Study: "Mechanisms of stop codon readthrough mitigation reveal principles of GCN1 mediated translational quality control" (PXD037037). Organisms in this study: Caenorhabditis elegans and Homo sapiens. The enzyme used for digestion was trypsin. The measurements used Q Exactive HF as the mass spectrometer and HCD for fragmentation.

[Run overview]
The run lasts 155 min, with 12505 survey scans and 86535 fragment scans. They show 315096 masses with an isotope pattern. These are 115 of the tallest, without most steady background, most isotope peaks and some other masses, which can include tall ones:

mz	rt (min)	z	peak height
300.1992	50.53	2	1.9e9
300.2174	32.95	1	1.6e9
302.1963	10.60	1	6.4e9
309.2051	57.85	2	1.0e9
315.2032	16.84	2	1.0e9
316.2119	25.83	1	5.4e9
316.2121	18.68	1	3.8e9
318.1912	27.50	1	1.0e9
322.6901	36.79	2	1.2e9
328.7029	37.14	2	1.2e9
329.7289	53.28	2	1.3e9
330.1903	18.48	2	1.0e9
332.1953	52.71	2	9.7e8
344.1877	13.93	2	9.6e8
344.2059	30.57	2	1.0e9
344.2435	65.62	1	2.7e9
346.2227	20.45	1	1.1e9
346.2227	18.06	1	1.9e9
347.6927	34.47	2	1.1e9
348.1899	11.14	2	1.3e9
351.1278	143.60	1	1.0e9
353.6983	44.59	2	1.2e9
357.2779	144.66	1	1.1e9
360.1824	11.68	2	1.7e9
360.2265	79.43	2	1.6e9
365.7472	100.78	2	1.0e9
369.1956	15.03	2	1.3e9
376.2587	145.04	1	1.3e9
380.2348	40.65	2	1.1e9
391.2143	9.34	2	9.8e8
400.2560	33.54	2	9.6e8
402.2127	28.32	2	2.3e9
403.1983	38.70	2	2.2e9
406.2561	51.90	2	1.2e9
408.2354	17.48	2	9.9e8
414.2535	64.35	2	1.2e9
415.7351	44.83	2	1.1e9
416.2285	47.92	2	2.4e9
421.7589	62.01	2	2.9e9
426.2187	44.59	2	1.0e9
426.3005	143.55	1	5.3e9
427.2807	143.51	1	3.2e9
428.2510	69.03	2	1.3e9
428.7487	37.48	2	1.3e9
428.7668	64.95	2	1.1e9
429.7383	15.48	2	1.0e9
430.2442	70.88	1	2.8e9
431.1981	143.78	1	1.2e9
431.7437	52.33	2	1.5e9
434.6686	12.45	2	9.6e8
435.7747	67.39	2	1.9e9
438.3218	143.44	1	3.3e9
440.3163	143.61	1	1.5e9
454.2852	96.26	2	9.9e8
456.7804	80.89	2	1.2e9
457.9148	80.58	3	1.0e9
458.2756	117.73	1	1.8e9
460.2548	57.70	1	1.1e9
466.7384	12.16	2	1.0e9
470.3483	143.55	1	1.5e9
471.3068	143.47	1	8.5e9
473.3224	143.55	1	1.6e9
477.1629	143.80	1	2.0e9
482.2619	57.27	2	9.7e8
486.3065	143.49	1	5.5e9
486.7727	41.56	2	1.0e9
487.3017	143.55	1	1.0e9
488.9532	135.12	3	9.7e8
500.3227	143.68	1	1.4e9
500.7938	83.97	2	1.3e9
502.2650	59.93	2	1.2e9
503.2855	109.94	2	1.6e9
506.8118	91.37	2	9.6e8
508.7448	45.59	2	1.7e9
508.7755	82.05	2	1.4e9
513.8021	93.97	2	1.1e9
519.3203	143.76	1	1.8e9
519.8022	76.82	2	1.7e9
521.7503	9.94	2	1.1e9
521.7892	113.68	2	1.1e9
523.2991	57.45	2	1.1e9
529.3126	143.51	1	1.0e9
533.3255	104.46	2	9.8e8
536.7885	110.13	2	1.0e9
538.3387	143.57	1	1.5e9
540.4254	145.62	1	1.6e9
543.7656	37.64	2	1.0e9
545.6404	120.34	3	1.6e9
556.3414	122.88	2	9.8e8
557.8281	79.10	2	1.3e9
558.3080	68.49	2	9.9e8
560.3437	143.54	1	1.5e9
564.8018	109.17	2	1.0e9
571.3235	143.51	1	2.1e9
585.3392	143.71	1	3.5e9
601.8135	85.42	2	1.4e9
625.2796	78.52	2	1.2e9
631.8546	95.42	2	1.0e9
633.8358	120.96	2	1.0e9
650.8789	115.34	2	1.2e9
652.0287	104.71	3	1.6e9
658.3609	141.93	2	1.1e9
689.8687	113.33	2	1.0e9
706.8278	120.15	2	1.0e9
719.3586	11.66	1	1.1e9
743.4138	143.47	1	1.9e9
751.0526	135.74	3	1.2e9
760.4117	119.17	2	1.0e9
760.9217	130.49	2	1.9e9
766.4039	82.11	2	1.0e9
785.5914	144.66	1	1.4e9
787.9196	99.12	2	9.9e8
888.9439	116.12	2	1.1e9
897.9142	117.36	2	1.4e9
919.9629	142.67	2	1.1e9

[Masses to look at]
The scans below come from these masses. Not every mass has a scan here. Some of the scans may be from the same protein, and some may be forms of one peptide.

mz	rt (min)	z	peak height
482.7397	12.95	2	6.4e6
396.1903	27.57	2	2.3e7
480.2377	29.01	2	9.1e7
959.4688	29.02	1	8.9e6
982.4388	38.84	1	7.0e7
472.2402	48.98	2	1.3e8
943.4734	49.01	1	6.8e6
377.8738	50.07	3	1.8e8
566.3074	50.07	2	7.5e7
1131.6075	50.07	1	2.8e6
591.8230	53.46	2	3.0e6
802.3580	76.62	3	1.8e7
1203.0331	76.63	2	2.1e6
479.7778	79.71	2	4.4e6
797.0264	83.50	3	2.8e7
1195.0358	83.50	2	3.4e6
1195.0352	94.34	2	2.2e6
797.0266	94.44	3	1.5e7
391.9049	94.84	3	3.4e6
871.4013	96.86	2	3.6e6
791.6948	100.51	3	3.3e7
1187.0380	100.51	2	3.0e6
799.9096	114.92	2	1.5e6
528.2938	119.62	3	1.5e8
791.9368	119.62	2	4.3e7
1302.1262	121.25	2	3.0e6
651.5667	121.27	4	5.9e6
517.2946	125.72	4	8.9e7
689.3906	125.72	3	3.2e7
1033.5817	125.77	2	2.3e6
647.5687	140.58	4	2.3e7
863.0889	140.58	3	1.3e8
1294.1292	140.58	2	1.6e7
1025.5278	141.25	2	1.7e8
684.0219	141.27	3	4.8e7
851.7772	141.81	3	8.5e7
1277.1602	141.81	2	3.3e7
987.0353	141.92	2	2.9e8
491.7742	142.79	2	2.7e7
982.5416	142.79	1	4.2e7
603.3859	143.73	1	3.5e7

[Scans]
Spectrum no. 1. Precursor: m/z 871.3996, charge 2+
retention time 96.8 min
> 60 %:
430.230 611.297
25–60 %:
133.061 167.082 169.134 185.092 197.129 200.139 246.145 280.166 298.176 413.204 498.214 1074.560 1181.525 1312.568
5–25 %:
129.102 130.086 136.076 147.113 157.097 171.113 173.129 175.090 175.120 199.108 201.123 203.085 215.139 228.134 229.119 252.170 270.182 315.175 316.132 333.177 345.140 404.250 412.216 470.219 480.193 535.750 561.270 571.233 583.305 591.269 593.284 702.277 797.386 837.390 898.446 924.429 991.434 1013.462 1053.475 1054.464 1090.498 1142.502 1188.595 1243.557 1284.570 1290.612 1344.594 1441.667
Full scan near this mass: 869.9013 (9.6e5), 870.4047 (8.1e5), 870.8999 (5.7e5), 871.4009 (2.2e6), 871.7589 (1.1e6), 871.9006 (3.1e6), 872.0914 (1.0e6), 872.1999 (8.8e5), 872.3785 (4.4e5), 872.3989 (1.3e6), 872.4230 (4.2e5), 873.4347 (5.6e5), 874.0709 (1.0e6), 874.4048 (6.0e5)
Sequences that fit:
- MAASHLPESEQMPSLN, very strong
Identified fragments: 133.061 (y1), 157.097 (int PS-28), 167.082 (int PS-18), 173.129 (int SL-28), 175.090 (a2), 185.092 (int PS), 201.123 (int SL), 203.085 (b2), 228.134 (y2-18), 229.119 (y2-17), 246.145 (y2), 280.166 (int PSL-18), 298.176 (int PSL), 316.132 (int MPS), 333.177 (y3), 345.140 (int SEQ), 412.216 (y4-18), 413.204 (y4-17), 430.230 (y4), 470.219 (a5), 498.214 (b5), 561.270 (y5), 571.233 (int PESEQ), 583.305 (a6), 591.269 (b11^2), 593.284 (b6-18), 611.297 (b6), 702.277 (int PESEQM), 837.390 (b8), 924.429 (b9), 1053.475 (b10), 1181.525 (b11), 1284.570 (a12), 1312.568 (b12)

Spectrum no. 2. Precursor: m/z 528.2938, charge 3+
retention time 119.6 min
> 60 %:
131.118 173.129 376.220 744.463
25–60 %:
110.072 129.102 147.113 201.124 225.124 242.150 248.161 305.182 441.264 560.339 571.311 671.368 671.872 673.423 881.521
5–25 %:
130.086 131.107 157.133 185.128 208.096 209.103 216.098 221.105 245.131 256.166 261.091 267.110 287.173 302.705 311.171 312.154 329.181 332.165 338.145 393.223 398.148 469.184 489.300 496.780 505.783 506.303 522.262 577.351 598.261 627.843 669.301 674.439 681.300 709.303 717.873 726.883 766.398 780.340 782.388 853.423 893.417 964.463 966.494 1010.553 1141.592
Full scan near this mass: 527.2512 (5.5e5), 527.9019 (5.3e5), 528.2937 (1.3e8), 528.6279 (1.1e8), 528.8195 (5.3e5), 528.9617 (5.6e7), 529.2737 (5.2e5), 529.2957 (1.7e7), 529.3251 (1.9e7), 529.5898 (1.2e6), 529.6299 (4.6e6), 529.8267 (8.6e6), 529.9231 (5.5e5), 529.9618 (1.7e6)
Sequences that fit:
- IQSLMEHALAIAGTK, very strong
Identified fragments: 110.072 (imm H), 129.102 (y1-18), 130.086 (y1-17), 147.113 (y1), 157.133 (int AL-28), 173.129 (int SL-28), 185.128 (int AL), 201.124 (int SL), 209.103 (int HA), 216.098 (int QS), 225.124 (b2-17), 242.150 (b2), 245.131 (int LM), 248.161 (y2), 256.166 (int ALA), 261.091 (int ME), 267.110 (int EH), 287.173 (y3-18), 305.182 (y3), 311.171 (b3-18), 312.154 (b3-17), 329.181 (b3), 332.165 (int SLM), 338.145 (int EHA), 376.220 (y4), 393.223 (int HALA), 398.148 (int MEH), 441.264 (y9^2), 469.184 (int MEHA), 489.300 (y5), 496.780 (y10-18^2), 505.783 (y10^2), 560.339 (y6), 571.311 (y11^2), 627.843 (y12^2), 671.368 (y13^2), 671.872 (y13^2 isotope), 673.423 (y7), 726.883 (y14-17^2), 744.463 (y8), 881.521 (y9), 893.417 (b8-17), 1010.553 (y10), 1141.592 (y11)

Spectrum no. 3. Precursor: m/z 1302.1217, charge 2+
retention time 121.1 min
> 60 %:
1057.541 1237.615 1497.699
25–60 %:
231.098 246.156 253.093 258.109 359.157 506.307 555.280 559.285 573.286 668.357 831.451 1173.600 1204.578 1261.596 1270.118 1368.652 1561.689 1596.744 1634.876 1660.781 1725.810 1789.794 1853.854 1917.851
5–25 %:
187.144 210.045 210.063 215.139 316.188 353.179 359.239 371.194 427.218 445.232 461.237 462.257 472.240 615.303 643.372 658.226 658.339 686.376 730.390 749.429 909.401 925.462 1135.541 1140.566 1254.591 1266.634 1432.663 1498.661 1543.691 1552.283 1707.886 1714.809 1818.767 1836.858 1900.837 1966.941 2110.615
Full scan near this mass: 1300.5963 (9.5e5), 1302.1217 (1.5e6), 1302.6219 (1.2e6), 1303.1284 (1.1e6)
Sequences that fit:
- TITEQIQEVENNM(ox)PETSHFLAR, very strong
Identified fragments: 187.144 (a2), 215.139 (b2), 231.098 (int TE), 246.156 (y2), 258.109 (int EQ), 316.188 (b3), 353.179 (int EQI-18), 359.157 (int TEQ), 359.239 (y3), 371.194 (int EQI), 427.218 (b4-18), 445.232 (b4), 472.240 (int ITEQ), 506.307 (y4), 555.280 (b5-18), 573.286 (b5), 643.372 (y5), 668.357 (b6-18), 686.376 (b6), 730.390 (y6), 831.451 (y7), 925.462 (b8-18), 1057.541 (y9), 1135.541 (y19-18^2), 1204.578 (y10), 1270.118 (precursor-64^2), 1432.663 (y12), 1497.699 (y13-64), 1543.691 (y13-18), 1561.689 (y13), 1660.781 (y14), 1725.810 (y15-64), 1789.794 (y15), 1900.837 (y16-17), 1917.851 (y16)

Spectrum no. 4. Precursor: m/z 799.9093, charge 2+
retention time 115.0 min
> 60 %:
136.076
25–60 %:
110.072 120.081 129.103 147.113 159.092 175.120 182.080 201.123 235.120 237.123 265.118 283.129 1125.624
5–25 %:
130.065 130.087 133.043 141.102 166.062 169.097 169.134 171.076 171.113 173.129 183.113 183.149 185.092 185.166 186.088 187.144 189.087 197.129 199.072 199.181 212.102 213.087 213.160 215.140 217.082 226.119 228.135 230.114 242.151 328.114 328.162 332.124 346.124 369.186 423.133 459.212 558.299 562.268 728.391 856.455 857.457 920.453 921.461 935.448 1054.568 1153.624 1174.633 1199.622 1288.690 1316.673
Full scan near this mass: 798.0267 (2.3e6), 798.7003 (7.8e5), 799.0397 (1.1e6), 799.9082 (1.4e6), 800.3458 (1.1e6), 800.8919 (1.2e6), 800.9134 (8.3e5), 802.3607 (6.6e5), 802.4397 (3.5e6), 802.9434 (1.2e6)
Sequences that fit:
- DTELIRPQTVYTY, very strong
Identified fragments: 136.076 (imm Y), 182.080 (y1), 189.087 (a2), 199.072 (b2-18), 217.082 (b2), 265.118 (y2-18), 283.129 (y2), 328.114 (b3-18), 346.124 (b3), 459.212 (b4), 728.391 (b6), 1054.568 (b9), 1125.624 (a10), 1153.624 (b10), 1288.690 (a11), 1316.673 (b11)

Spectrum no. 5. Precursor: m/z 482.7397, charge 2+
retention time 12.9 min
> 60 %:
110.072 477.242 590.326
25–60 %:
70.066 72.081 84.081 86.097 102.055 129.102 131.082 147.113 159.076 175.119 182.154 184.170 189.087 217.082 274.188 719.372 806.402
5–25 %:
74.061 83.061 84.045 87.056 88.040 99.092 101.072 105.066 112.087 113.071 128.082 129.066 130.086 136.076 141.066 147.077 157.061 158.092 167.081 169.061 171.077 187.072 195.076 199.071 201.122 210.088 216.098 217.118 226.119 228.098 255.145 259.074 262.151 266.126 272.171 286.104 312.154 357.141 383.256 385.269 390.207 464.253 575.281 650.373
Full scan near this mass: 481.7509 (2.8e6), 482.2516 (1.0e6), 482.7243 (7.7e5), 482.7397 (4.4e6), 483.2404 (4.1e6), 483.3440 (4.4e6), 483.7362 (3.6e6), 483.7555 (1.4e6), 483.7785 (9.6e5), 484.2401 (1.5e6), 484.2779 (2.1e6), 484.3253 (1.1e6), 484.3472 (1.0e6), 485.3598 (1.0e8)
Sequences that fit:
- ASSELSQSR, very strong
Identified fragments: 84.045 (imm E-18), 86.097 (imm L/I), 101.072 (imm Q), 102.055 (imm E), 112.087 (imm R-17), 131.082 (a2), 141.066 (b2-18), 158.092 (y1-17), 159.076 (b2), 175.119 (y1), 228.098 (b3-18), 262.151 (y2), 357.141 (b4-18), 390.207 (y3), 477.242 (y4), 590.326 (y5), 719.372 (y6), 806.402 (y7)

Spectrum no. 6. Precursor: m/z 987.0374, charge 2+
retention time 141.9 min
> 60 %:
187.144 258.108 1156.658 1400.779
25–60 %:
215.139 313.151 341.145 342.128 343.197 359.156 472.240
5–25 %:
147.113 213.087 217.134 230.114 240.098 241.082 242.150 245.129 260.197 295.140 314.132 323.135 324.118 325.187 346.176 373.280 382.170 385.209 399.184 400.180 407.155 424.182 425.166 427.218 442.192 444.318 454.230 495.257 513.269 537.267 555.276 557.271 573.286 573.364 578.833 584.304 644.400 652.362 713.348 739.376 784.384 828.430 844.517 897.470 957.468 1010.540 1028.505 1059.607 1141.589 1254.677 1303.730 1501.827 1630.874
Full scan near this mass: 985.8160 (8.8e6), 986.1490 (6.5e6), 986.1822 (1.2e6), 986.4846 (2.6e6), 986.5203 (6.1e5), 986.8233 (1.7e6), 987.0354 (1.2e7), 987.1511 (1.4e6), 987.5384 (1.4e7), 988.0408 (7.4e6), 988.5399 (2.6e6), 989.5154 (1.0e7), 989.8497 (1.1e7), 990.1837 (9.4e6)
Sequences that fit:
- TIQETPFPSQSIAEALIK, very strong
Identified fragments: 147.113 (y1), 187.144 (a2), 215.139 (b2), 217.134 (int PF-28), 230.114 (int QE-28), 240.098 (int QE-18), 242.150 (int IQ), 245.129 (int PF), 258.108 (int QE), 260.197 (y2), 295.140 (int PSQ-18), 313.151 (int PSQ), 325.187 (b3-18), 341.145 (int QET-18), 343.197 (b3), 346.176 (int TPF), 359.156 (int QET), 373.280 (y3), 385.209 (int IAEA), 400.180 (int PSQS), 444.318 (y4), 454.230 (b4-18), 472.240 (b4), 513.269 (int PSQSI), 555.276 (b5-18), 557.271 (int PFPSQ), 573.286 (b5), 573.364 (y5), 578.833 (y11^2), 584.304 (int PSQSIA), 644.400 (y6), 652.362 (y12^2), 844.517 (y8), 1059.607 (y10), 1156.658 (y11), 1303.730 (y12), 1400.779 (y13), 1501.827 (y14), 1630.874 (y15)

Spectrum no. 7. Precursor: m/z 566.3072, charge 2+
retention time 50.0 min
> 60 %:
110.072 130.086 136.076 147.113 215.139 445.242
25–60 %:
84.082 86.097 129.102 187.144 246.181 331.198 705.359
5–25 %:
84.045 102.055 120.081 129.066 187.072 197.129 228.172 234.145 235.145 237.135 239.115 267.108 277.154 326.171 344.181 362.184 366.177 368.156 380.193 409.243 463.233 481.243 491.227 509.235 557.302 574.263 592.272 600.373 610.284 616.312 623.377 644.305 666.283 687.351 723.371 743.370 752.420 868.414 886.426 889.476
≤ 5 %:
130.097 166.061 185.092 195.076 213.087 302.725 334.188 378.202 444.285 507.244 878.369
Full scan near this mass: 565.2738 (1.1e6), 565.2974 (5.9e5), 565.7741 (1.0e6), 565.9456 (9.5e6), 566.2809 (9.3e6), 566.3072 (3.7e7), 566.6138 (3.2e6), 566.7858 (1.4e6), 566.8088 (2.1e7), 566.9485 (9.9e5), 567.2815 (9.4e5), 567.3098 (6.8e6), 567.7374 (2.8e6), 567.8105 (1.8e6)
Sequences that fit:
- EIHETLYVK, very strong
Identified fragments: 84.045 (imm E-18), 84.082 (imm K-17), 86.097 (imm L/I), 102.055 (a1), 110.072 (imm H), 129.102 (y1-18), 130.086 (y1-17), 136.076 (imm Y), 147.113 (y1), 215.139 (a2), 228.172 (y2-18), 239.115 (int HE-28), 246.181 (y2), 267.108 (int HE), 277.154 (int LY), 326.171 (int ETL-18), 344.181 (int ETL), 362.184 (b6^2), 368.156 (int HET), 378.202 (int TLY), 380.193 (b3), 409.243 (y3), 445.242 (y7^2), 481.243 (a4), 491.227 (b4-18), 507.244 (int ETLY), 509.235 (b4), 557.302 (precursor-18^2), 592.272 (b5-18), 610.284 (b5), 623.377 (y5), 705.359 (b6-18), 723.371 (b6), 752.420 (y6), 868.414 (b7-18), 886.426 (b7), 889.476 (y7)
Another precursor seems to contribute: VHENGEETAEGVIPSK/3 at m/z 565.95, with 234.145 (y2), 237.135 (b2), 331.198 (y3), 366.177 (b3), 444.285 (y4), 600.373 (y6), 666.283 (b6)

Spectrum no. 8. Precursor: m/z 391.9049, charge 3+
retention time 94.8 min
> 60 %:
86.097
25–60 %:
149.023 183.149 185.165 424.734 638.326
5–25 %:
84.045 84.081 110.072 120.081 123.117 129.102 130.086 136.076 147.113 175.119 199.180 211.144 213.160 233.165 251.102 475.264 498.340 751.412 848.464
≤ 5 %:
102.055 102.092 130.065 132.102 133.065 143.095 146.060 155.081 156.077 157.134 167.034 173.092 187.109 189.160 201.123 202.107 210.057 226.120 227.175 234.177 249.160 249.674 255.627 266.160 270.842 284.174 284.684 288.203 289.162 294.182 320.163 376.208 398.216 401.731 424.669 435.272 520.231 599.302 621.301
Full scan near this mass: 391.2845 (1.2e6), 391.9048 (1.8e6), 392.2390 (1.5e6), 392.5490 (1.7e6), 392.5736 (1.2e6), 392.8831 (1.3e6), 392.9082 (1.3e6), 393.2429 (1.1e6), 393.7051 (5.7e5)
Sequences that fit:
- VLLPIYK(cm)NR, moderate
Identified fragments: 86.097 (imm L/I), 136.076 (imm Y), 175.119 (y1), 183.149 (int LP-28), 185.165 (a2), 199.180 (int LL-28), 211.144 (int LP), 213.160 (b2), 227.175 (int LL), 289.162 (y2), 376.208 (y5^2), 424.734 (y6^2), 475.264 (y3), 621.301 (y4-17), 638.326 (y4), 751.412 (y5), 848.464 (y6)

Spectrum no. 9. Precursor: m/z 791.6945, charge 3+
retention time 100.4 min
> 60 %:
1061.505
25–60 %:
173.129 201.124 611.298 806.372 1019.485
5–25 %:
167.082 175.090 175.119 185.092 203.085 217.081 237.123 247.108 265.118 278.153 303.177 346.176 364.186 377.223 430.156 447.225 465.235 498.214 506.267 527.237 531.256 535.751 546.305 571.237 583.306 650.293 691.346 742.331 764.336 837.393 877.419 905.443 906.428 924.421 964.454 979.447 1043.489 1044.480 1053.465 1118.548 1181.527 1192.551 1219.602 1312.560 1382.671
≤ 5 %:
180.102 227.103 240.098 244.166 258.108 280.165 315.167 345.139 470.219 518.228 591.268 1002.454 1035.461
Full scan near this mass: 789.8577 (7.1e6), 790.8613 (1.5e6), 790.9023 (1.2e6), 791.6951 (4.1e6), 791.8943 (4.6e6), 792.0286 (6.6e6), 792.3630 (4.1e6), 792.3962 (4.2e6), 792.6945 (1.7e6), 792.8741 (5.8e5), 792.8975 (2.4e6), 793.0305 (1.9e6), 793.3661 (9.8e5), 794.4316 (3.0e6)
Compared with scan 1, this peptide measures about 631.28 Da heavier. The peaks in common include that scan's b5, b6, b8, b9, b10, b11, b11^2 and b12. Moved by the same mass: that scan's y1 to 764.336 (y6 here), y2 to 877.419 (y7 here), y3 to 964.454 (y8 here), y4 to 1061.505 (y9 here), y5 to 1192.551 (y10 here).
Sequences that fit:
- MAASHLPESEQMPSLNSMEQR, very strong
Identified fragments: 167.082 (int PS-18), 173.129 (int SL-28), 175.090 (a2), 175.119 (y1), 185.092 (int PS), 201.124 (int SL), 203.085 (b2), 217.081 (int ES), 227.103 (int PE), 240.098 (int EQ-18), 258.108 (int EQ), 303.177 (y2), 315.167 (int SLN), 345.139 (int SEQ), 470.219 (a5), 498.214 (b5), 518.228 (b10-18^2), 527.237 (b10^2), 531.256 (y9^2), 571.237 (int PESEQ), 583.306 (a6), 591.268 (b11^2), 611.298 (b6), 650.293 (y5), 764.336 (y6), 837.393 (b8), 877.419 (y7), 924.421 (b9), 964.454 (y8), 1035.461 (b10-18), 1043.489 (y9-18), 1044.480 (y9-17), 1053.465 (b10), 1061.505 (y9), 1181.527 (b11), 1192.551 (y10), 1312.560 (b12)

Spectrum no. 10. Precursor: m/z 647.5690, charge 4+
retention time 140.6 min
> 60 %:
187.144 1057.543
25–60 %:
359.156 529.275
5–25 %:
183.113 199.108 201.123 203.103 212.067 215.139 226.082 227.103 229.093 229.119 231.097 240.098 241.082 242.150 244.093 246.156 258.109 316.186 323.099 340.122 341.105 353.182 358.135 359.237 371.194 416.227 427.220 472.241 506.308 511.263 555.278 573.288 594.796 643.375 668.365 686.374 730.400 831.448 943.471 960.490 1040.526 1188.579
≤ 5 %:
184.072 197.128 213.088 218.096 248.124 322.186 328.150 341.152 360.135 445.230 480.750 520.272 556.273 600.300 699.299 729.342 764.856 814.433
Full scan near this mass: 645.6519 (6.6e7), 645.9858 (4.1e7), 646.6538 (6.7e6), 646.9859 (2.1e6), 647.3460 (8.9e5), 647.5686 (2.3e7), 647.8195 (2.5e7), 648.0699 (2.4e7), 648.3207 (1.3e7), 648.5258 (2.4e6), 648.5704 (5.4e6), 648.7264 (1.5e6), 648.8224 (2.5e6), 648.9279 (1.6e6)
Against scan 3, the neutral mass is about 15.98 Da lighter. The peaks in common include that scan's b6, y2, y3, y4, y5, y6, y7 and y9. Moved by the same mass: scan 3's y10 to 1188.579.
Sequences that fit:
- TITEQIQEVENNMPETSHFLAR, very strong
Identified fragments: 187.144 (a2), 197.128 (b2-18), 199.108 (int PE-28), 201.123 (int EV-28), 203.103 (int TE-28), 213.088 (int TE-18), 215.139 (b2), 226.082 (int EN-18), 227.103 (int PE), 229.093 (int NN), 229.119 (int EV), 231.097 (int TE), 240.098 (int EQ-18), 242.150 (int QI), 244.093 (int EN), 246.156 (y2), 258.109 (int EQ), 316.186 (b3), 322.186 (y5^2), 328.150 (int PET), 353.182 (y9^3), 358.135 (int ENN), 359.156 (int TEQ), 359.237 (y3), 360.135 (int NNM), 371.194 (int EQI), 416.227 (y7^2), 427.220 (b4-18), 445.230 (b4), 472.241 (y8-17^2), 480.750 (y8^2), 506.308 (y4), 520.272 (y9-18^2), 529.275 (y9^2), 555.278 (b5-18), 573.288 (b5), 594.796 (y10^2), 643.375 (y5), 668.365 (b6-18), 686.374 (b6), 730.400 (y6), 764.856 (y13-17^2), 814.433 (b7), 831.448 (y7), 943.471 (b8), 960.490 (y8), 1040.526 (y9-17), 1057.543 (y9), 1188.579 (y10)

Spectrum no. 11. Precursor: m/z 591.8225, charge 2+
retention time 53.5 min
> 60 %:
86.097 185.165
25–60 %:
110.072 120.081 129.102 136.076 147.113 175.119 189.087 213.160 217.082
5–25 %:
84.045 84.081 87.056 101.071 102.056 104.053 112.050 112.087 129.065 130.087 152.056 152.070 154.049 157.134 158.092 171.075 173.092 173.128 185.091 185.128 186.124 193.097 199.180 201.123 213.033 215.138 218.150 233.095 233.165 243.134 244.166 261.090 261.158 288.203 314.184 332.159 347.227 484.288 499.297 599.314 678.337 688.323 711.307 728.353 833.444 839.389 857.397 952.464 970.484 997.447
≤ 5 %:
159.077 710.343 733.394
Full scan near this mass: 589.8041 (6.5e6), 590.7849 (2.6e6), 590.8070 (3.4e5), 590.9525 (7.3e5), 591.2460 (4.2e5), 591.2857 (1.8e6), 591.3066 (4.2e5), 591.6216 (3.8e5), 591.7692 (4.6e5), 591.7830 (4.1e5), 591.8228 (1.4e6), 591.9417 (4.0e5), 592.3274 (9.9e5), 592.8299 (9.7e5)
Sequences that fit:
- LVLEEN(deam)HSIK, very strong
Identified fragments: 84.045 (imm E-18), 84.081 (imm K-17), 86.097 (imm L/I), 102.056 (imm E), 110.072 (imm H), 129.102 (y1-18), 130.087 (y1-17), 147.113 (y1), 185.165 (a2), 213.160 (b2), 347.227 (y3), 484.288 (y4), 599.314 (y5), 710.343 (y6-18), 728.353 (y6), 839.389 (y7-18), 857.397 (y7), 952.464 (y8-18), 970.484 (y8)

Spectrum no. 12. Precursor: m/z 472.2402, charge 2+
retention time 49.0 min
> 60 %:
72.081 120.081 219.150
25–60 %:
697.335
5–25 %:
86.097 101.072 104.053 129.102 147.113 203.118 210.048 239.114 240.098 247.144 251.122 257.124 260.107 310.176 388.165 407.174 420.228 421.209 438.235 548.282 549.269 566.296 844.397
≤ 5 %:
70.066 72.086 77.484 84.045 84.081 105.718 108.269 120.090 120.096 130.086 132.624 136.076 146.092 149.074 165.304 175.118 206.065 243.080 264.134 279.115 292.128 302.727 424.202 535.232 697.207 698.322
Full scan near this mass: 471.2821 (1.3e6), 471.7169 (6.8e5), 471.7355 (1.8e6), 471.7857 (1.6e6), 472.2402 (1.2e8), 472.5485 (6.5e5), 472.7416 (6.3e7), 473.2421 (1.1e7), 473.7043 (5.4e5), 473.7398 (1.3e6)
Sequences that fit:
- VFMQQYK, very strong
Identified fragments: 72.081 (imm V), 84.045 (imm Q-17), 84.081 (imm K-17), 101.072 (imm Q), 104.053 (imm M), 120.081 (imm F), 129.102 (y1-18), 130.086 (y1-17), 136.076 (imm Y), 147.113 (y1), 219.150 (a2), 247.144 (b2), 251.122 (int FM-28), 257.124 (int QQ), 260.107 (int MQ), 264.134 (int QY-28), 279.115 (int FM), 292.128 (int QY), 310.176 (y2), 388.165 (int MQQ), 407.174 (int FMQ), 421.209 (y3-17), 438.235 (y3), 535.232 (int FMQQ), 548.282 (y4-18), 549.269 (y4-17), 566.296 (y4), 697.335 (y5), 844.397 (y6)

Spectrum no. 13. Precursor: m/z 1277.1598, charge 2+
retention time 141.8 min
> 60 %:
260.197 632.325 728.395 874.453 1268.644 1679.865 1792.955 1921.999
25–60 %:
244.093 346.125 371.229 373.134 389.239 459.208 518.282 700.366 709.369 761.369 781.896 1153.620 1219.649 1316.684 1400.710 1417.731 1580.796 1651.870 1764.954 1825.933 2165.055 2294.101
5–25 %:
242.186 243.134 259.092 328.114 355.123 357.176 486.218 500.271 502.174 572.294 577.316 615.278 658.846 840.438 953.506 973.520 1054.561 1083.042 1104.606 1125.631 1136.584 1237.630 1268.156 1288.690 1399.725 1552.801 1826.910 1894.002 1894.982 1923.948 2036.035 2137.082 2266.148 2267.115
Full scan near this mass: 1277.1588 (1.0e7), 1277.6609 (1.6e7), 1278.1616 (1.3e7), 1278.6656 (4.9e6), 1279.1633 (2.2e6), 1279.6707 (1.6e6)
Against scan 4, this peptide measures about 954.50 Da heavier. Shared peaks include scan 4's b3, b4, b6, b9, b10 and b11. Moved by the same mass: that scan's y1 to 1136.584 (y9 here), y2 to 1237.630 (y10 here).
Sequences that fit:
- DTELIRPQTVYTYVLENEELK, very strong
Identified fragments: 242.186 (y2-18), 243.134 (int EL), 244.093 (int EN), 259.092 (int EE), 260.197 (y2), 328.114 (b3-18), 346.125 (b3), 355.123 (int ENE-18), 357.176 (int LEN), 371.229 (y3-18), 373.134 (int ENE), 389.239 (y3), 459.208 (b4), 486.218 (int LENE), 500.271 (y4-18), 502.174 (int ENEE), 518.282 (y4), 572.294 (b5), 577.316 (b10^2), 632.325 (y5), 658.846 (b11^2), 700.366 (b12-18^2), 709.369 (b12^2), 728.395 (b6), 761.369 (y6), 781.896 (b13-18^2), 840.438 (b14^2), 874.453 (y7), 953.506 (b8), 973.520 (y8), 1054.561 (b9), 1083.042 (b18^2), 1104.606 (y18^2), 1125.631 (a10), 1136.584 (y9), 1153.620 (b10), 1219.649 (y20^2), 1237.630 (y10), 1268.156 (precursor-18^2), 1268.644 (precursor-17^2), 1288.690 (a11), 1316.684 (b11), 1399.725 (b12-18), 1417.731 (b12), 1552.801 (a13), 1580.796 (b13), 1651.870 (a14), 1679.865 (b14), 1764.954 (a15), 1792.955 (b15), 1825.933 (y15), 1894.002 (a16), 1921.999 (b16), 2036.035 (b17), 2294.101 (b19)

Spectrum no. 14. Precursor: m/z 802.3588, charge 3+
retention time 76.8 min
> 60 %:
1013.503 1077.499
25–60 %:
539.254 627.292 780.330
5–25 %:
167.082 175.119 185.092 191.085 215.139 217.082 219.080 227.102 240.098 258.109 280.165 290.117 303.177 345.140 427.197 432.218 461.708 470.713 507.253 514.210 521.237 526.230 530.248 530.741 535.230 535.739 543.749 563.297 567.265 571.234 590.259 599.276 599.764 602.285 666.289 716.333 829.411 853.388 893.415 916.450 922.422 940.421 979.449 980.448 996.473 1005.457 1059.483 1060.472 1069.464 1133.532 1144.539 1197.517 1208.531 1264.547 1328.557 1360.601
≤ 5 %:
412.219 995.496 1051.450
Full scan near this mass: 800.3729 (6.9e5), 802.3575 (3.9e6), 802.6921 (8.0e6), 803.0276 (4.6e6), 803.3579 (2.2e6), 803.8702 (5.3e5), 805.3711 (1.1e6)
Sequences that fit:
- M(ox)AASHLPESEQMPSLNSM(ox)EQR, very strong
Identified fragments: 167.082 (int PS-18), 175.119 (y1), 185.092 (int PS), 191.085 (a2), 217.082 (int ES), 219.080 (b2), 227.102 (int PE), 240.098 (int EQ-18), 258.109 (int EQ), 290.117 (b3), 303.177 (y2), 345.140 (int SEQ), 412.219 (int PSLN), 427.197 (b8^2), 432.218 (y3), 461.708 (b9-18^2), 470.713 (b9^2), 507.253 (y9-64^2), 514.210 (b5), 526.230 (b10-18^2), 530.248 (y9-18^2), 530.741 (y9-17^2), 535.230 (b10^2), 539.254 (y9^2), 563.297 (b6-64), 571.234 (int PESEQ), 590.259 (b11-18^2), 602.285 (y5-64), 627.292 (b6), 666.289 (y5), 716.333 (y6-64), 780.330 (y6), 829.411 (y7-64), 853.388 (b8), 893.415 (y7), 916.450 (y8-64), 940.421 (b9), 980.448 (y8), 1013.503 (y9-64), 1051.450 (b10-18), 1059.483 (y9-18), 1060.472 (y9-17), 1069.464 (b10), 1077.499 (y9), 1144.539 (y10-64), 1197.517 (b11), 1208.531 (y10), 1328.557 (b12)

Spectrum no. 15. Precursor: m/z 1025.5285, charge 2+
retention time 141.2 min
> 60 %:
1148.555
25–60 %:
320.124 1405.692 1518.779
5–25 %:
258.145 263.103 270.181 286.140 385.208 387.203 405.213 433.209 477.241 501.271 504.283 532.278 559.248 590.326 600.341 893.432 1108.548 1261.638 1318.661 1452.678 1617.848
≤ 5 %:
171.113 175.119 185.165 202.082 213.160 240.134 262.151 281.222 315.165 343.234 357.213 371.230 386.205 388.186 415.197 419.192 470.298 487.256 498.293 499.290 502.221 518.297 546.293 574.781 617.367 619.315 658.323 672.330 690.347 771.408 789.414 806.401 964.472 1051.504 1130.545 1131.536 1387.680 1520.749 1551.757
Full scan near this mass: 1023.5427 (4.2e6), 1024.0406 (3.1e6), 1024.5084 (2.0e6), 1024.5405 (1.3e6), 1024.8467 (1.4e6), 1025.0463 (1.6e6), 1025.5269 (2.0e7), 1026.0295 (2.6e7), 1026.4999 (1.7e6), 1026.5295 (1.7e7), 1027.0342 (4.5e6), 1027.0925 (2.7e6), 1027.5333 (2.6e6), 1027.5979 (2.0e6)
Compared with scan 5, the neutral mass is about 1085.58 Da heavier. Shared peaks include scan 5's y1, y2, y4, y5 and y7.
Sequences that fit:
- FDGLVLSGLPSASSELSQSR, very strong
Identified fragments: 171.113 (int GL), 175.119 (y1), 185.165 (int LV-28), 213.160 (int LV), 240.134 (int LSG-18), 258.145 (int LSG), 262.151 (y2), 263.103 (b2), 270.181 (int GLV), 286.140 (int DGL), 320.124 (b3), 357.213 (int VLSG), 371.230 (int LSGL), 385.208 (int DGLV), 405.213 (a4), 415.197 (b4-18), 433.209 (b4), 477.241 (y4), 504.283 (a5), 532.278 (b5), 574.781 (y11^2), 590.326 (y5), 771.408 (b8-18), 789.414 (b8), 806.401 (y7), 893.432 (y8), 964.472 (y9), 1051.504 (y10), 1130.545 (y11-18), 1131.536 (y11-17), 1148.555 (y11), 1261.638 (y12), 1318.661 (y13), 1387.680 (y14-18), 1405.692 (y14), 1518.779 (y15), 1617.848 (y16)

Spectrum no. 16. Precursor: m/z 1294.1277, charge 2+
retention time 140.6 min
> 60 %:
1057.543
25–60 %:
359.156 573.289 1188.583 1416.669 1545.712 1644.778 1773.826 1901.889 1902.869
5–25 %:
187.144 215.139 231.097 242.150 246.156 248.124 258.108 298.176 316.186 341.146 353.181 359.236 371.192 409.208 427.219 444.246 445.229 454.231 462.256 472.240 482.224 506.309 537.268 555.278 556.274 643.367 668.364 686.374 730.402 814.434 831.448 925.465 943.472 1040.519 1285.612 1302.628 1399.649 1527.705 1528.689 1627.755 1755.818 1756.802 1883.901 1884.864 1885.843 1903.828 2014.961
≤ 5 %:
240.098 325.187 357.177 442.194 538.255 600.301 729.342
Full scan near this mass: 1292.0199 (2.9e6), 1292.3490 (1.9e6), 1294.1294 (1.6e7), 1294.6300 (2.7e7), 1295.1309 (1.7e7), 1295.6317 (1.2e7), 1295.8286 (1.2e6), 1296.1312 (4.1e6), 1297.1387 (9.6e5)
Same neutral mass as scan 10, in a different charge state and at about the same time. Recurring here: scan 10's y2, y3, y4, y5, y6, y7, y9 and y10.
Sequences that fit:
- TITEQIQEVENNMPETSHFLAR, very strong
Identified fragments: 187.144 (a2), 215.139 (b2), 231.097 (int TE), 240.098 (int EQ-18), 242.150 (int QI), 246.156 (y2), 258.108 (int EQ), 298.176 (b3-18), 316.186 (b3), 341.146 (int TEQ-18), 353.181 (int EQI-18), 357.177 (int QEV), 359.156 (int TEQ), 359.236 (y3), 371.192 (int EQI), 427.219 (b4-18), 445.229 (b4), 472.240 (int ITEQ), 506.309 (y4), 555.278 (b5-18), 573.289 (b5), 643.367 (y5), 668.364 (b6-18), 686.374 (b6), 730.402 (y6), 814.434 (b7), 831.448 (y7), 925.465 (b8-18), 943.472 (b8), 1040.519 (y9-17), 1057.543 (y9), 1188.583 (y10), 1302.628 (y11), 1416.669 (y12), 1527.705 (y13-18), 1528.689 (y13-17), 1545.712 (y13), 1627.755 (b14), 1644.778 (y14), 1755.818 (y15-18), 1756.802 (b15), 1773.826 (y15), 1884.864 (y16-17), 1901.889 (y16), 2014.961 (y17)

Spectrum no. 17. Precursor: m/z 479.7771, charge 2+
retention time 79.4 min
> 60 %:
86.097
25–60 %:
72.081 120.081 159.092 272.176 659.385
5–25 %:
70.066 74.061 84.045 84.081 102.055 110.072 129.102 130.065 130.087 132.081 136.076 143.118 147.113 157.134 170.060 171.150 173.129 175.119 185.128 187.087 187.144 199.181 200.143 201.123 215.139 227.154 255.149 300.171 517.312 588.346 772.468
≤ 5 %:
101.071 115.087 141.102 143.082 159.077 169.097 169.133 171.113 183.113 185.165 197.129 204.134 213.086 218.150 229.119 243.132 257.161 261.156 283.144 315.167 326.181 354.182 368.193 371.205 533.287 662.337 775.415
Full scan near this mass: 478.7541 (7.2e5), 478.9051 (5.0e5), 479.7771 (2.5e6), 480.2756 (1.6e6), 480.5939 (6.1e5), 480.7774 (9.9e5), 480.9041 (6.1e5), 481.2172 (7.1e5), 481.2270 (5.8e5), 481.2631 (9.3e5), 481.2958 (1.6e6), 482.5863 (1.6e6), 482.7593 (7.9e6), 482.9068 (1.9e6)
Sequences that fit:
- WLAAGSVVR, very strong
Identified fragments: 72.081 (imm V), 86.097 (imm L/I), 115.087 (int AA-28), 143.082 (int AA), 157.134 (int LA-28), 159.092 (imm W), 175.119 (y1), 185.128 (int LA), 257.161 (y2-17), 272.176 (a2), 300.171 (b2), 315.167 (int AGSV), 371.205 (b3), 517.312 (y5), 588.346 (y6), 659.385 (y7), 772.468 (y8)

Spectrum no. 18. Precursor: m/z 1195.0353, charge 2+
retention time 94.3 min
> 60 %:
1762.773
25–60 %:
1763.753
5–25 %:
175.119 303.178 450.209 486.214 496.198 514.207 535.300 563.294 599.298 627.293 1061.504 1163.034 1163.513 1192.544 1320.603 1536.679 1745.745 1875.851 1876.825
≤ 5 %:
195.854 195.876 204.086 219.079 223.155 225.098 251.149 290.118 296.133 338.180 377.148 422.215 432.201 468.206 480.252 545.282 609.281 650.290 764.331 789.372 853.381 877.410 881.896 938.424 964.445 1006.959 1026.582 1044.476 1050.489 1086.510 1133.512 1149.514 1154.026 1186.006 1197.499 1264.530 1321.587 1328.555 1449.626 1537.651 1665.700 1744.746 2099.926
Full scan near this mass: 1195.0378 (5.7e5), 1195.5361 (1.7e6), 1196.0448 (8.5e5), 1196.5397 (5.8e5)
Relative to scan 14, this peptide measures about 16.00 Da lighter. The peaks in common include that scan's b3, b5, b6, b8, b11, b12, y1 and y2. Shifted by that mass: that scan's y5 to 650.290, y6 to 764.331, y7 to 877.410, y8 to 964.445, y9 to 1061.504.
Sequences that fit:
- M(ox)AASHLPESEQMPSLNSMEQR, very strong
Identified fragments: 175.119 (y1), 219.079 (b2), 223.155 (int HL-28), 225.098 (int SH), 251.149 (int HL), 290.118 (b3), 296.133 (int ASH), 303.178 (y2), 338.180 (int SHL), 377.148 (b4), 450.209 (b5-64), 486.214 (a5), 496.198 (b5-18), 514.207 (b5), 563.294 (b6-64), 599.298 (a6), 609.281 (b6-18), 627.293 (b6), 650.290 (y5), 764.331 (y6), 853.381 (b8), 877.410 (y7), 881.896 (y15^2), 938.424 (y16^2), 964.445 (y8), 1006.959 (y17^2), 1044.476 (y9-17), 1050.489 (y18^2), 1061.504 (y9), 1133.512 (b11-64), 1163.034 (precursor-64^2), 1186.006 (precursor-18^2), 1192.544 (y10), 1197.499 (b11), 1320.603 (y11), 1328.555 (b12), 1449.626 (y12), 1536.679 (y13), 1665.700 (y14), 1744.746 (y15-18), 1745.745 (y15-17), 1762.773 (y15), 1875.851 (y16), 2099.926 (y18)

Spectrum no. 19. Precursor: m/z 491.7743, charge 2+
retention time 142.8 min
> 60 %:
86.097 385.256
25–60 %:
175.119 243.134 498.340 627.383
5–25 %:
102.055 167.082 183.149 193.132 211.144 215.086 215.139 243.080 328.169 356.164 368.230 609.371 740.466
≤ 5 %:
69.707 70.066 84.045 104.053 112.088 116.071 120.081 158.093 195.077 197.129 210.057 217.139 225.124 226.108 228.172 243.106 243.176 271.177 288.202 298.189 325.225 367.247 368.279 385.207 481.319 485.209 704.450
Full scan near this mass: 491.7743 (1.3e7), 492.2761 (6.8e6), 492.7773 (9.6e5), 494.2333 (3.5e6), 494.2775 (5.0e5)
Sequences that fit:
- (pyro)-QMLELPLR, very strong
Identified fragments: 70.066 (imm P), 84.045 (a1), 86.097 (imm L/I), 102.055 (imm E), 104.053 (imm M), 112.088 (imm R-17), 158.093 (y1-17), 175.119 (y1), 183.149 (int LP-28), 211.144 (int LP), 215.086 (a2), 215.139 (int LE-28), 225.124 (int LE-18), 243.080 (b2), 243.134 (int LE), 271.177 (y2-17), 288.202 (y2), 328.169 (a3), 356.164 (b3), 367.247 (y3-18), 368.230 (y3-17), 385.256 (y3), 485.209 (b4), 498.340 (y4), 609.371 (y5-18), 627.383 (y5), 740.466 (y6)

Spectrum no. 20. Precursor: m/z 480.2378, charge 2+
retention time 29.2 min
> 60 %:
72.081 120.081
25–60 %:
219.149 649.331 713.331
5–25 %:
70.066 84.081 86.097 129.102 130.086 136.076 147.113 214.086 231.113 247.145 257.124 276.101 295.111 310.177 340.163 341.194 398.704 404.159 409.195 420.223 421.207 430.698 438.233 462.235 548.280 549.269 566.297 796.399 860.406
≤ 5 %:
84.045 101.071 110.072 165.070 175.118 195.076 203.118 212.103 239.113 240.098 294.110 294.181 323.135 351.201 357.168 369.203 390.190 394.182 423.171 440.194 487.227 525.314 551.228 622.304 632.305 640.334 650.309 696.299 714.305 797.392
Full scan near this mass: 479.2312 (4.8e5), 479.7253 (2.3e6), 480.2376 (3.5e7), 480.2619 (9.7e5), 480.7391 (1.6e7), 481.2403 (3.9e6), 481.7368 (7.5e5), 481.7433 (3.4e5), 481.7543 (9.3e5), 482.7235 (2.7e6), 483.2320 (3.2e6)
Compared with scan 12, this peptide measures about 16.00 Da heavier. Shared peaks include that scan's b2, y1, y2, y3 and y4. Shifted by that mass: scan 12's y5 to 713.331, y6 to 860.406.
Sequences that fit:
- VFM(ox)QQYK, very strong
Identified fragments: 72.081 (imm V), 84.045 (imm Q-17), 84.081 (imm K-17), 101.071 (imm Q), 120.081 (imm F), 129.102 (y1-18), 130.086 (y1-17), 136.076 (imm Y), 147.113 (y1), 219.149 (a2), 247.145 (b2), 257.124 (int QQ), 276.101 (int M(ox)Q), 295.111 (int FM(ox)), 310.177 (y2), 357.168 (y5^2), 394.182 (b3), 398.704 (y6-64^2), 404.159 (int M(ox)QQ), 420.223 (y3-18), 421.207 (y3-17), 423.171 (int FM(ox)Q), 430.698 (y6^2), 438.233 (y3), 549.269 (y4-17), 551.228 (int FM(ox)QQ), 566.297 (y4), 622.304 (a5), 649.331 (y5-64), 650.309 (b5), 696.299 (y5-17), 713.331 (y5), 796.399 (y6-64), 860.406 (y6)

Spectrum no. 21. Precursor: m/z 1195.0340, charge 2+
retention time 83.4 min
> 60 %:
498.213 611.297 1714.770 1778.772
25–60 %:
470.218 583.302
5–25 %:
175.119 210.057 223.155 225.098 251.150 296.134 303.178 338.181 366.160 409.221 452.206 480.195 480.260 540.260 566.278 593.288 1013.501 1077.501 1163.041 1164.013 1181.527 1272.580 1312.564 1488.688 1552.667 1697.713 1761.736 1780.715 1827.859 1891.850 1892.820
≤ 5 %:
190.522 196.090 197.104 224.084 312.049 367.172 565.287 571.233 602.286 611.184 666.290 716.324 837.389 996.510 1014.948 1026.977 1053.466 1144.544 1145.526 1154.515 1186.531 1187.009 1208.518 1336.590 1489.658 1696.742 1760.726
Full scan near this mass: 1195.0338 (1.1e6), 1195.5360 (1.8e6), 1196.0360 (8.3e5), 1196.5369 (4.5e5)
Relative to scan 14, this peptide measures about 16.00 Da lighter. The peaks in common include scan 14's y1, y2, y5 and y9. Shifted by that mass: that scan's b5 to 498.213, b6 to 611.297, b8 to 837.389, b10 to 1053.466, b11 to 1181.527.
Sequences that fit:
- MAASHLPESEQMPSLNSM(ox)EQR, very strong
Identified fragments: 175.119 (y1), 197.104 (int SH-28), 223.155 (int HL-28), 225.098 (int SH), 251.150 (int HL), 296.134 (int ASH), 303.178 (y2), 338.181 (int SHL), 367.172 (int AASH), 409.221 (int ASHL), 470.218 (a5), 498.213 (b5), 571.233 (int PESEQ), 583.302 (a6), 593.288 (b6-18), 602.286 (y5-64), 611.297 (b6), 666.290 (y5), 837.389 (b8), 1013.501 (y9-64), 1014.948 (y17^2), 1053.466 (b10), 1077.501 (y9), 1144.544 (y10-64), 1181.527 (b11), 1186.531 (precursor-17^2), 1312.564 (b12), 1336.590 (y11), 1552.667 (y13), 1714.770 (y15-64), 1761.736 (y15-17), 1778.772 (y15), 1827.859 (y16-64), 1891.850 (y16)

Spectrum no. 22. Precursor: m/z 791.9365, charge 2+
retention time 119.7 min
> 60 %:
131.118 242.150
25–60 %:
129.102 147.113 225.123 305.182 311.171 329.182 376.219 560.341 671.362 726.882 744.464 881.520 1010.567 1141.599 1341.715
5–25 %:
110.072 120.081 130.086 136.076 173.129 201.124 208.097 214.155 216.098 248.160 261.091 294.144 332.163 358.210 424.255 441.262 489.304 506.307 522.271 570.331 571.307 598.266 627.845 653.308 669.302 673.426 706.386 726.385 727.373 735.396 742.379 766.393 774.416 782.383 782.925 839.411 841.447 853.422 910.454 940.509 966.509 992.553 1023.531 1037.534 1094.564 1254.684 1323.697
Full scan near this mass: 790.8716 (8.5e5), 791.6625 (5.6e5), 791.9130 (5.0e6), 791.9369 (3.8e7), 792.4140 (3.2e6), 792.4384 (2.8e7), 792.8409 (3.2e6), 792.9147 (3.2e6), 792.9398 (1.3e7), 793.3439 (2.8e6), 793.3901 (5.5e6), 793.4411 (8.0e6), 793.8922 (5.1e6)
The same neutral mass as scan 2, in a different charge state and at about the same time. Recurring here: that scan's y8, y9, y9^2, y10, y11, y11^2, y12^2 and y13^2.
Sequences that fit:
- IQSLMEHALAIAGTK, very strong
Identified fragments: 110.072 (imm H), 129.102 (y1-18), 130.086 (y1-17), 147.113 (y1), 173.129 (int SL-28), 201.124 (int SL), 214.155 (a2), 216.098 (int QS), 225.123 (b2-17), 242.150 (b2), 248.160 (y2), 261.091 (int ME), 305.182 (y3), 311.171 (b3-18), 329.182 (b3), 332.163 (int SLM), 358.210 (y4-18), 376.219 (y4), 424.255 (b4-18), 441.262 (y9^2), 489.304 (y5), 560.341 (y6), 571.307 (y11^2), 627.845 (y12^2), 671.362 (y13^2), 673.426 (y7), 726.385 (y14-18^2), 726.882 (y14-17^2), 735.396 (y14^2), 744.464 (y8), 782.925 (precursor-18^2), 839.411 (b7), 881.520 (y9), 910.454 (b8), 992.553 (y10-18), 1010.567 (y10), 1023.531 (b9), 1094.564 (b10), 1141.599 (y11), 1254.684 (y12), 1323.697 (y13-18), 1341.715 (y13)
Another precursor seems to contribute: LQENSAVVGDYFLK/2 at m/z 791.91, with 570.331 (y4), 742.379 (y6), 841.447 (b8), 940.509 (y8)

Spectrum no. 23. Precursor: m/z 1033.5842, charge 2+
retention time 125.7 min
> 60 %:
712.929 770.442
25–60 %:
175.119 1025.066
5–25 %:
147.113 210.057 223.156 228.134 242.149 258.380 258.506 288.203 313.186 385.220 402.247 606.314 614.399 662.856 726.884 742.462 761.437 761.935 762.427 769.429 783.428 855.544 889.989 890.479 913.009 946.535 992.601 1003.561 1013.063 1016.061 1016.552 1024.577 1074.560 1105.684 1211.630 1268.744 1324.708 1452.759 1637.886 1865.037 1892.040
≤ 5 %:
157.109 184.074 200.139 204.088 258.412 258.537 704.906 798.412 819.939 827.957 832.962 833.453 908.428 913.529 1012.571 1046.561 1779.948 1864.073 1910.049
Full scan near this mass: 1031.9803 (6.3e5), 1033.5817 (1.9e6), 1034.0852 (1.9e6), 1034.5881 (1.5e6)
Sequences that fit:
- IQAVDDRYIHLQLVNIR, very strong
Identified fragments: 157.109 (y1-18), 175.119 (y1), 200.139 (int NI-28), 228.134 (int NI), 242.149 (b2), 288.203 (y2), 313.186 (b3), 385.220 (y3-17), 402.247 (y3), 606.314 (b10^2), 614.399 (y5), 662.856 (b11^2), 712.929 (y11^2), 726.884 (b12^2), 742.462 (y6), 761.437 (y12-18^2), 761.935 (y12-17^2), 770.442 (y12^2), 783.428 (b13^2), 798.412 (b7), 827.957 (y13^2), 832.962 (b14^2), 855.544 (y7), 889.989 (b15^2), 913.009 (y15^2), 992.601 (y8), 1024.577 (precursor-18^2), 1025.066 (precursor-17^2), 1046.561 (a9), 1074.560 (b9), 1105.684 (y9), 1211.630 (b10), 1268.744 (y10), 1324.708 (b11), 1452.759 (b12), 1637.886 (y13-17), 1892.040 (b16)

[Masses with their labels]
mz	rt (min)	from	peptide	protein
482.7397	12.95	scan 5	ASSELSQSR	vit-2 (or a close relative)
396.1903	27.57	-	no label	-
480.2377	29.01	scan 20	VFM(ox)QQYK	vit-2 (or a close relative)
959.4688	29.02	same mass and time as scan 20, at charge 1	VFM(ox)QQYK	vit-2 (or a close relative)
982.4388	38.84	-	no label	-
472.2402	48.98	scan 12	VFMQQYK	vit-2 (or a close relative)
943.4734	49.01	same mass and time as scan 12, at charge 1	VFMQQYK	vit-2 (or a close relative)
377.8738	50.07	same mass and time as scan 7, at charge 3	EIHETLYVK	vit-2 (or a close relative)
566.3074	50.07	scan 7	EIHETLYVK	vit-2 (or a close relative)
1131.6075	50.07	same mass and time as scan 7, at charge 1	EIHETLYVK	vit-2 (or a close relative)
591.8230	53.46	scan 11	LVLEEN(deam)HSIK	vit-2 (or a close relative)
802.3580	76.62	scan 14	M(ox)AASHLPESEQMPSLNSM(ox)EQR	vit-2
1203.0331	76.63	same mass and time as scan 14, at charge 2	M(ox)AASHLPESEQMPSLNSM(ox)EQR	vit-2
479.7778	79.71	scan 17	WLAAGSVVR	vit-2 (or a close relative)
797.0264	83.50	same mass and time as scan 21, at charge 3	MAASHLPESEQMPSLNSM(ox)EQR	vit-2
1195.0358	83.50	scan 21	MAASHLPESEQMPSLNSM(ox)EQR	vit-2
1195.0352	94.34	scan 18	M(ox)AASHLPESEQMPSLNSMEQR	vit-2
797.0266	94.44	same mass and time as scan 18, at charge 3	M(ox)AASHLPESEQMPSLNSMEQR	vit-2
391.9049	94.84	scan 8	VLLPIYK(cm)NR (uncertain)	vit-2 (or a close relative), if the peptide is right
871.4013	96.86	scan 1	MAASHLPESEQMPSLN	vit-2
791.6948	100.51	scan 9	MAASHLPESEQMPSLNSMEQR	vit-2
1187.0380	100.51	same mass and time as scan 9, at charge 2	MAASHLPESEQMPSLNSMEQR	vit-2
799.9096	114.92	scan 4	DTELIRPQTVYTY	vit-2
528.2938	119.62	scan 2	IQSLMEHALAIAGTK	vit-2 (or a close relative)
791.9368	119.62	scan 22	IQSLMEHALAIAGTK	vit-2 (or a close relative)
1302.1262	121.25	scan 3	TITEQIQEVENNM(ox)PETSHFLAR	vit-2
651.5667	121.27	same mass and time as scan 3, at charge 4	TITEQIQEVENNM(ox)PETSHFLAR	vit-2
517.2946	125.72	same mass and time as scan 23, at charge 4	IQAVDDRYIHLQLVNIR	vit-2
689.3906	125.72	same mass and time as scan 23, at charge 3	IQAVDDRYIHLQLVNIR	vit-2
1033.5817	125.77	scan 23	IQAVDDRYIHLQLVNIR	vit-2
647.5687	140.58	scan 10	TITEQIQEVENNMPETSHFLAR	vit-2
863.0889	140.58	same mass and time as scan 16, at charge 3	TITEQIQEVENNMPETSHFLAR	vit-2
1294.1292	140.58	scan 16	TITEQIQEVENNMPETSHFLAR	vit-2
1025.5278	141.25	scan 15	FDGLVLSGLPSASSELSQSR	vit-2
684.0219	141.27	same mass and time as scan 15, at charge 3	FDGLVLSGLPSASSELSQSR	vit-2
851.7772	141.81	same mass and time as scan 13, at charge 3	DTELIRPQTVYTYVLENEELK	vit-2
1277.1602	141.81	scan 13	DTELIRPQTVYTYVLENEELK	vit-2
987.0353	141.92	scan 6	TIQETPFPSQSIAEALIK	vit-2
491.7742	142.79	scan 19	(pyro)-QMLELPLR	vit-2
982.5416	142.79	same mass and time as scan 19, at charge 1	(pyro)-QMLELPLR	vit-2
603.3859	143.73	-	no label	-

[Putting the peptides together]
- Scans 1, 2, 3, 4, 5, 6, 7, 9, 10, 11, 12, 13, 14, 15, 16, 17, 18, 19, 20, 21, 22 and 23: 15 peptides of Vitellogenin-2 (vit-2, P05690). These scans cover residues 34-53, 60-97, 105-112, 231-251, 277-286, 338-359, 374-382, 387-401, 425-442, 460-468 and 494-500 of its 1613 residues. 6 of the peptides could also come from a close relative. Scan 8 may belong here too.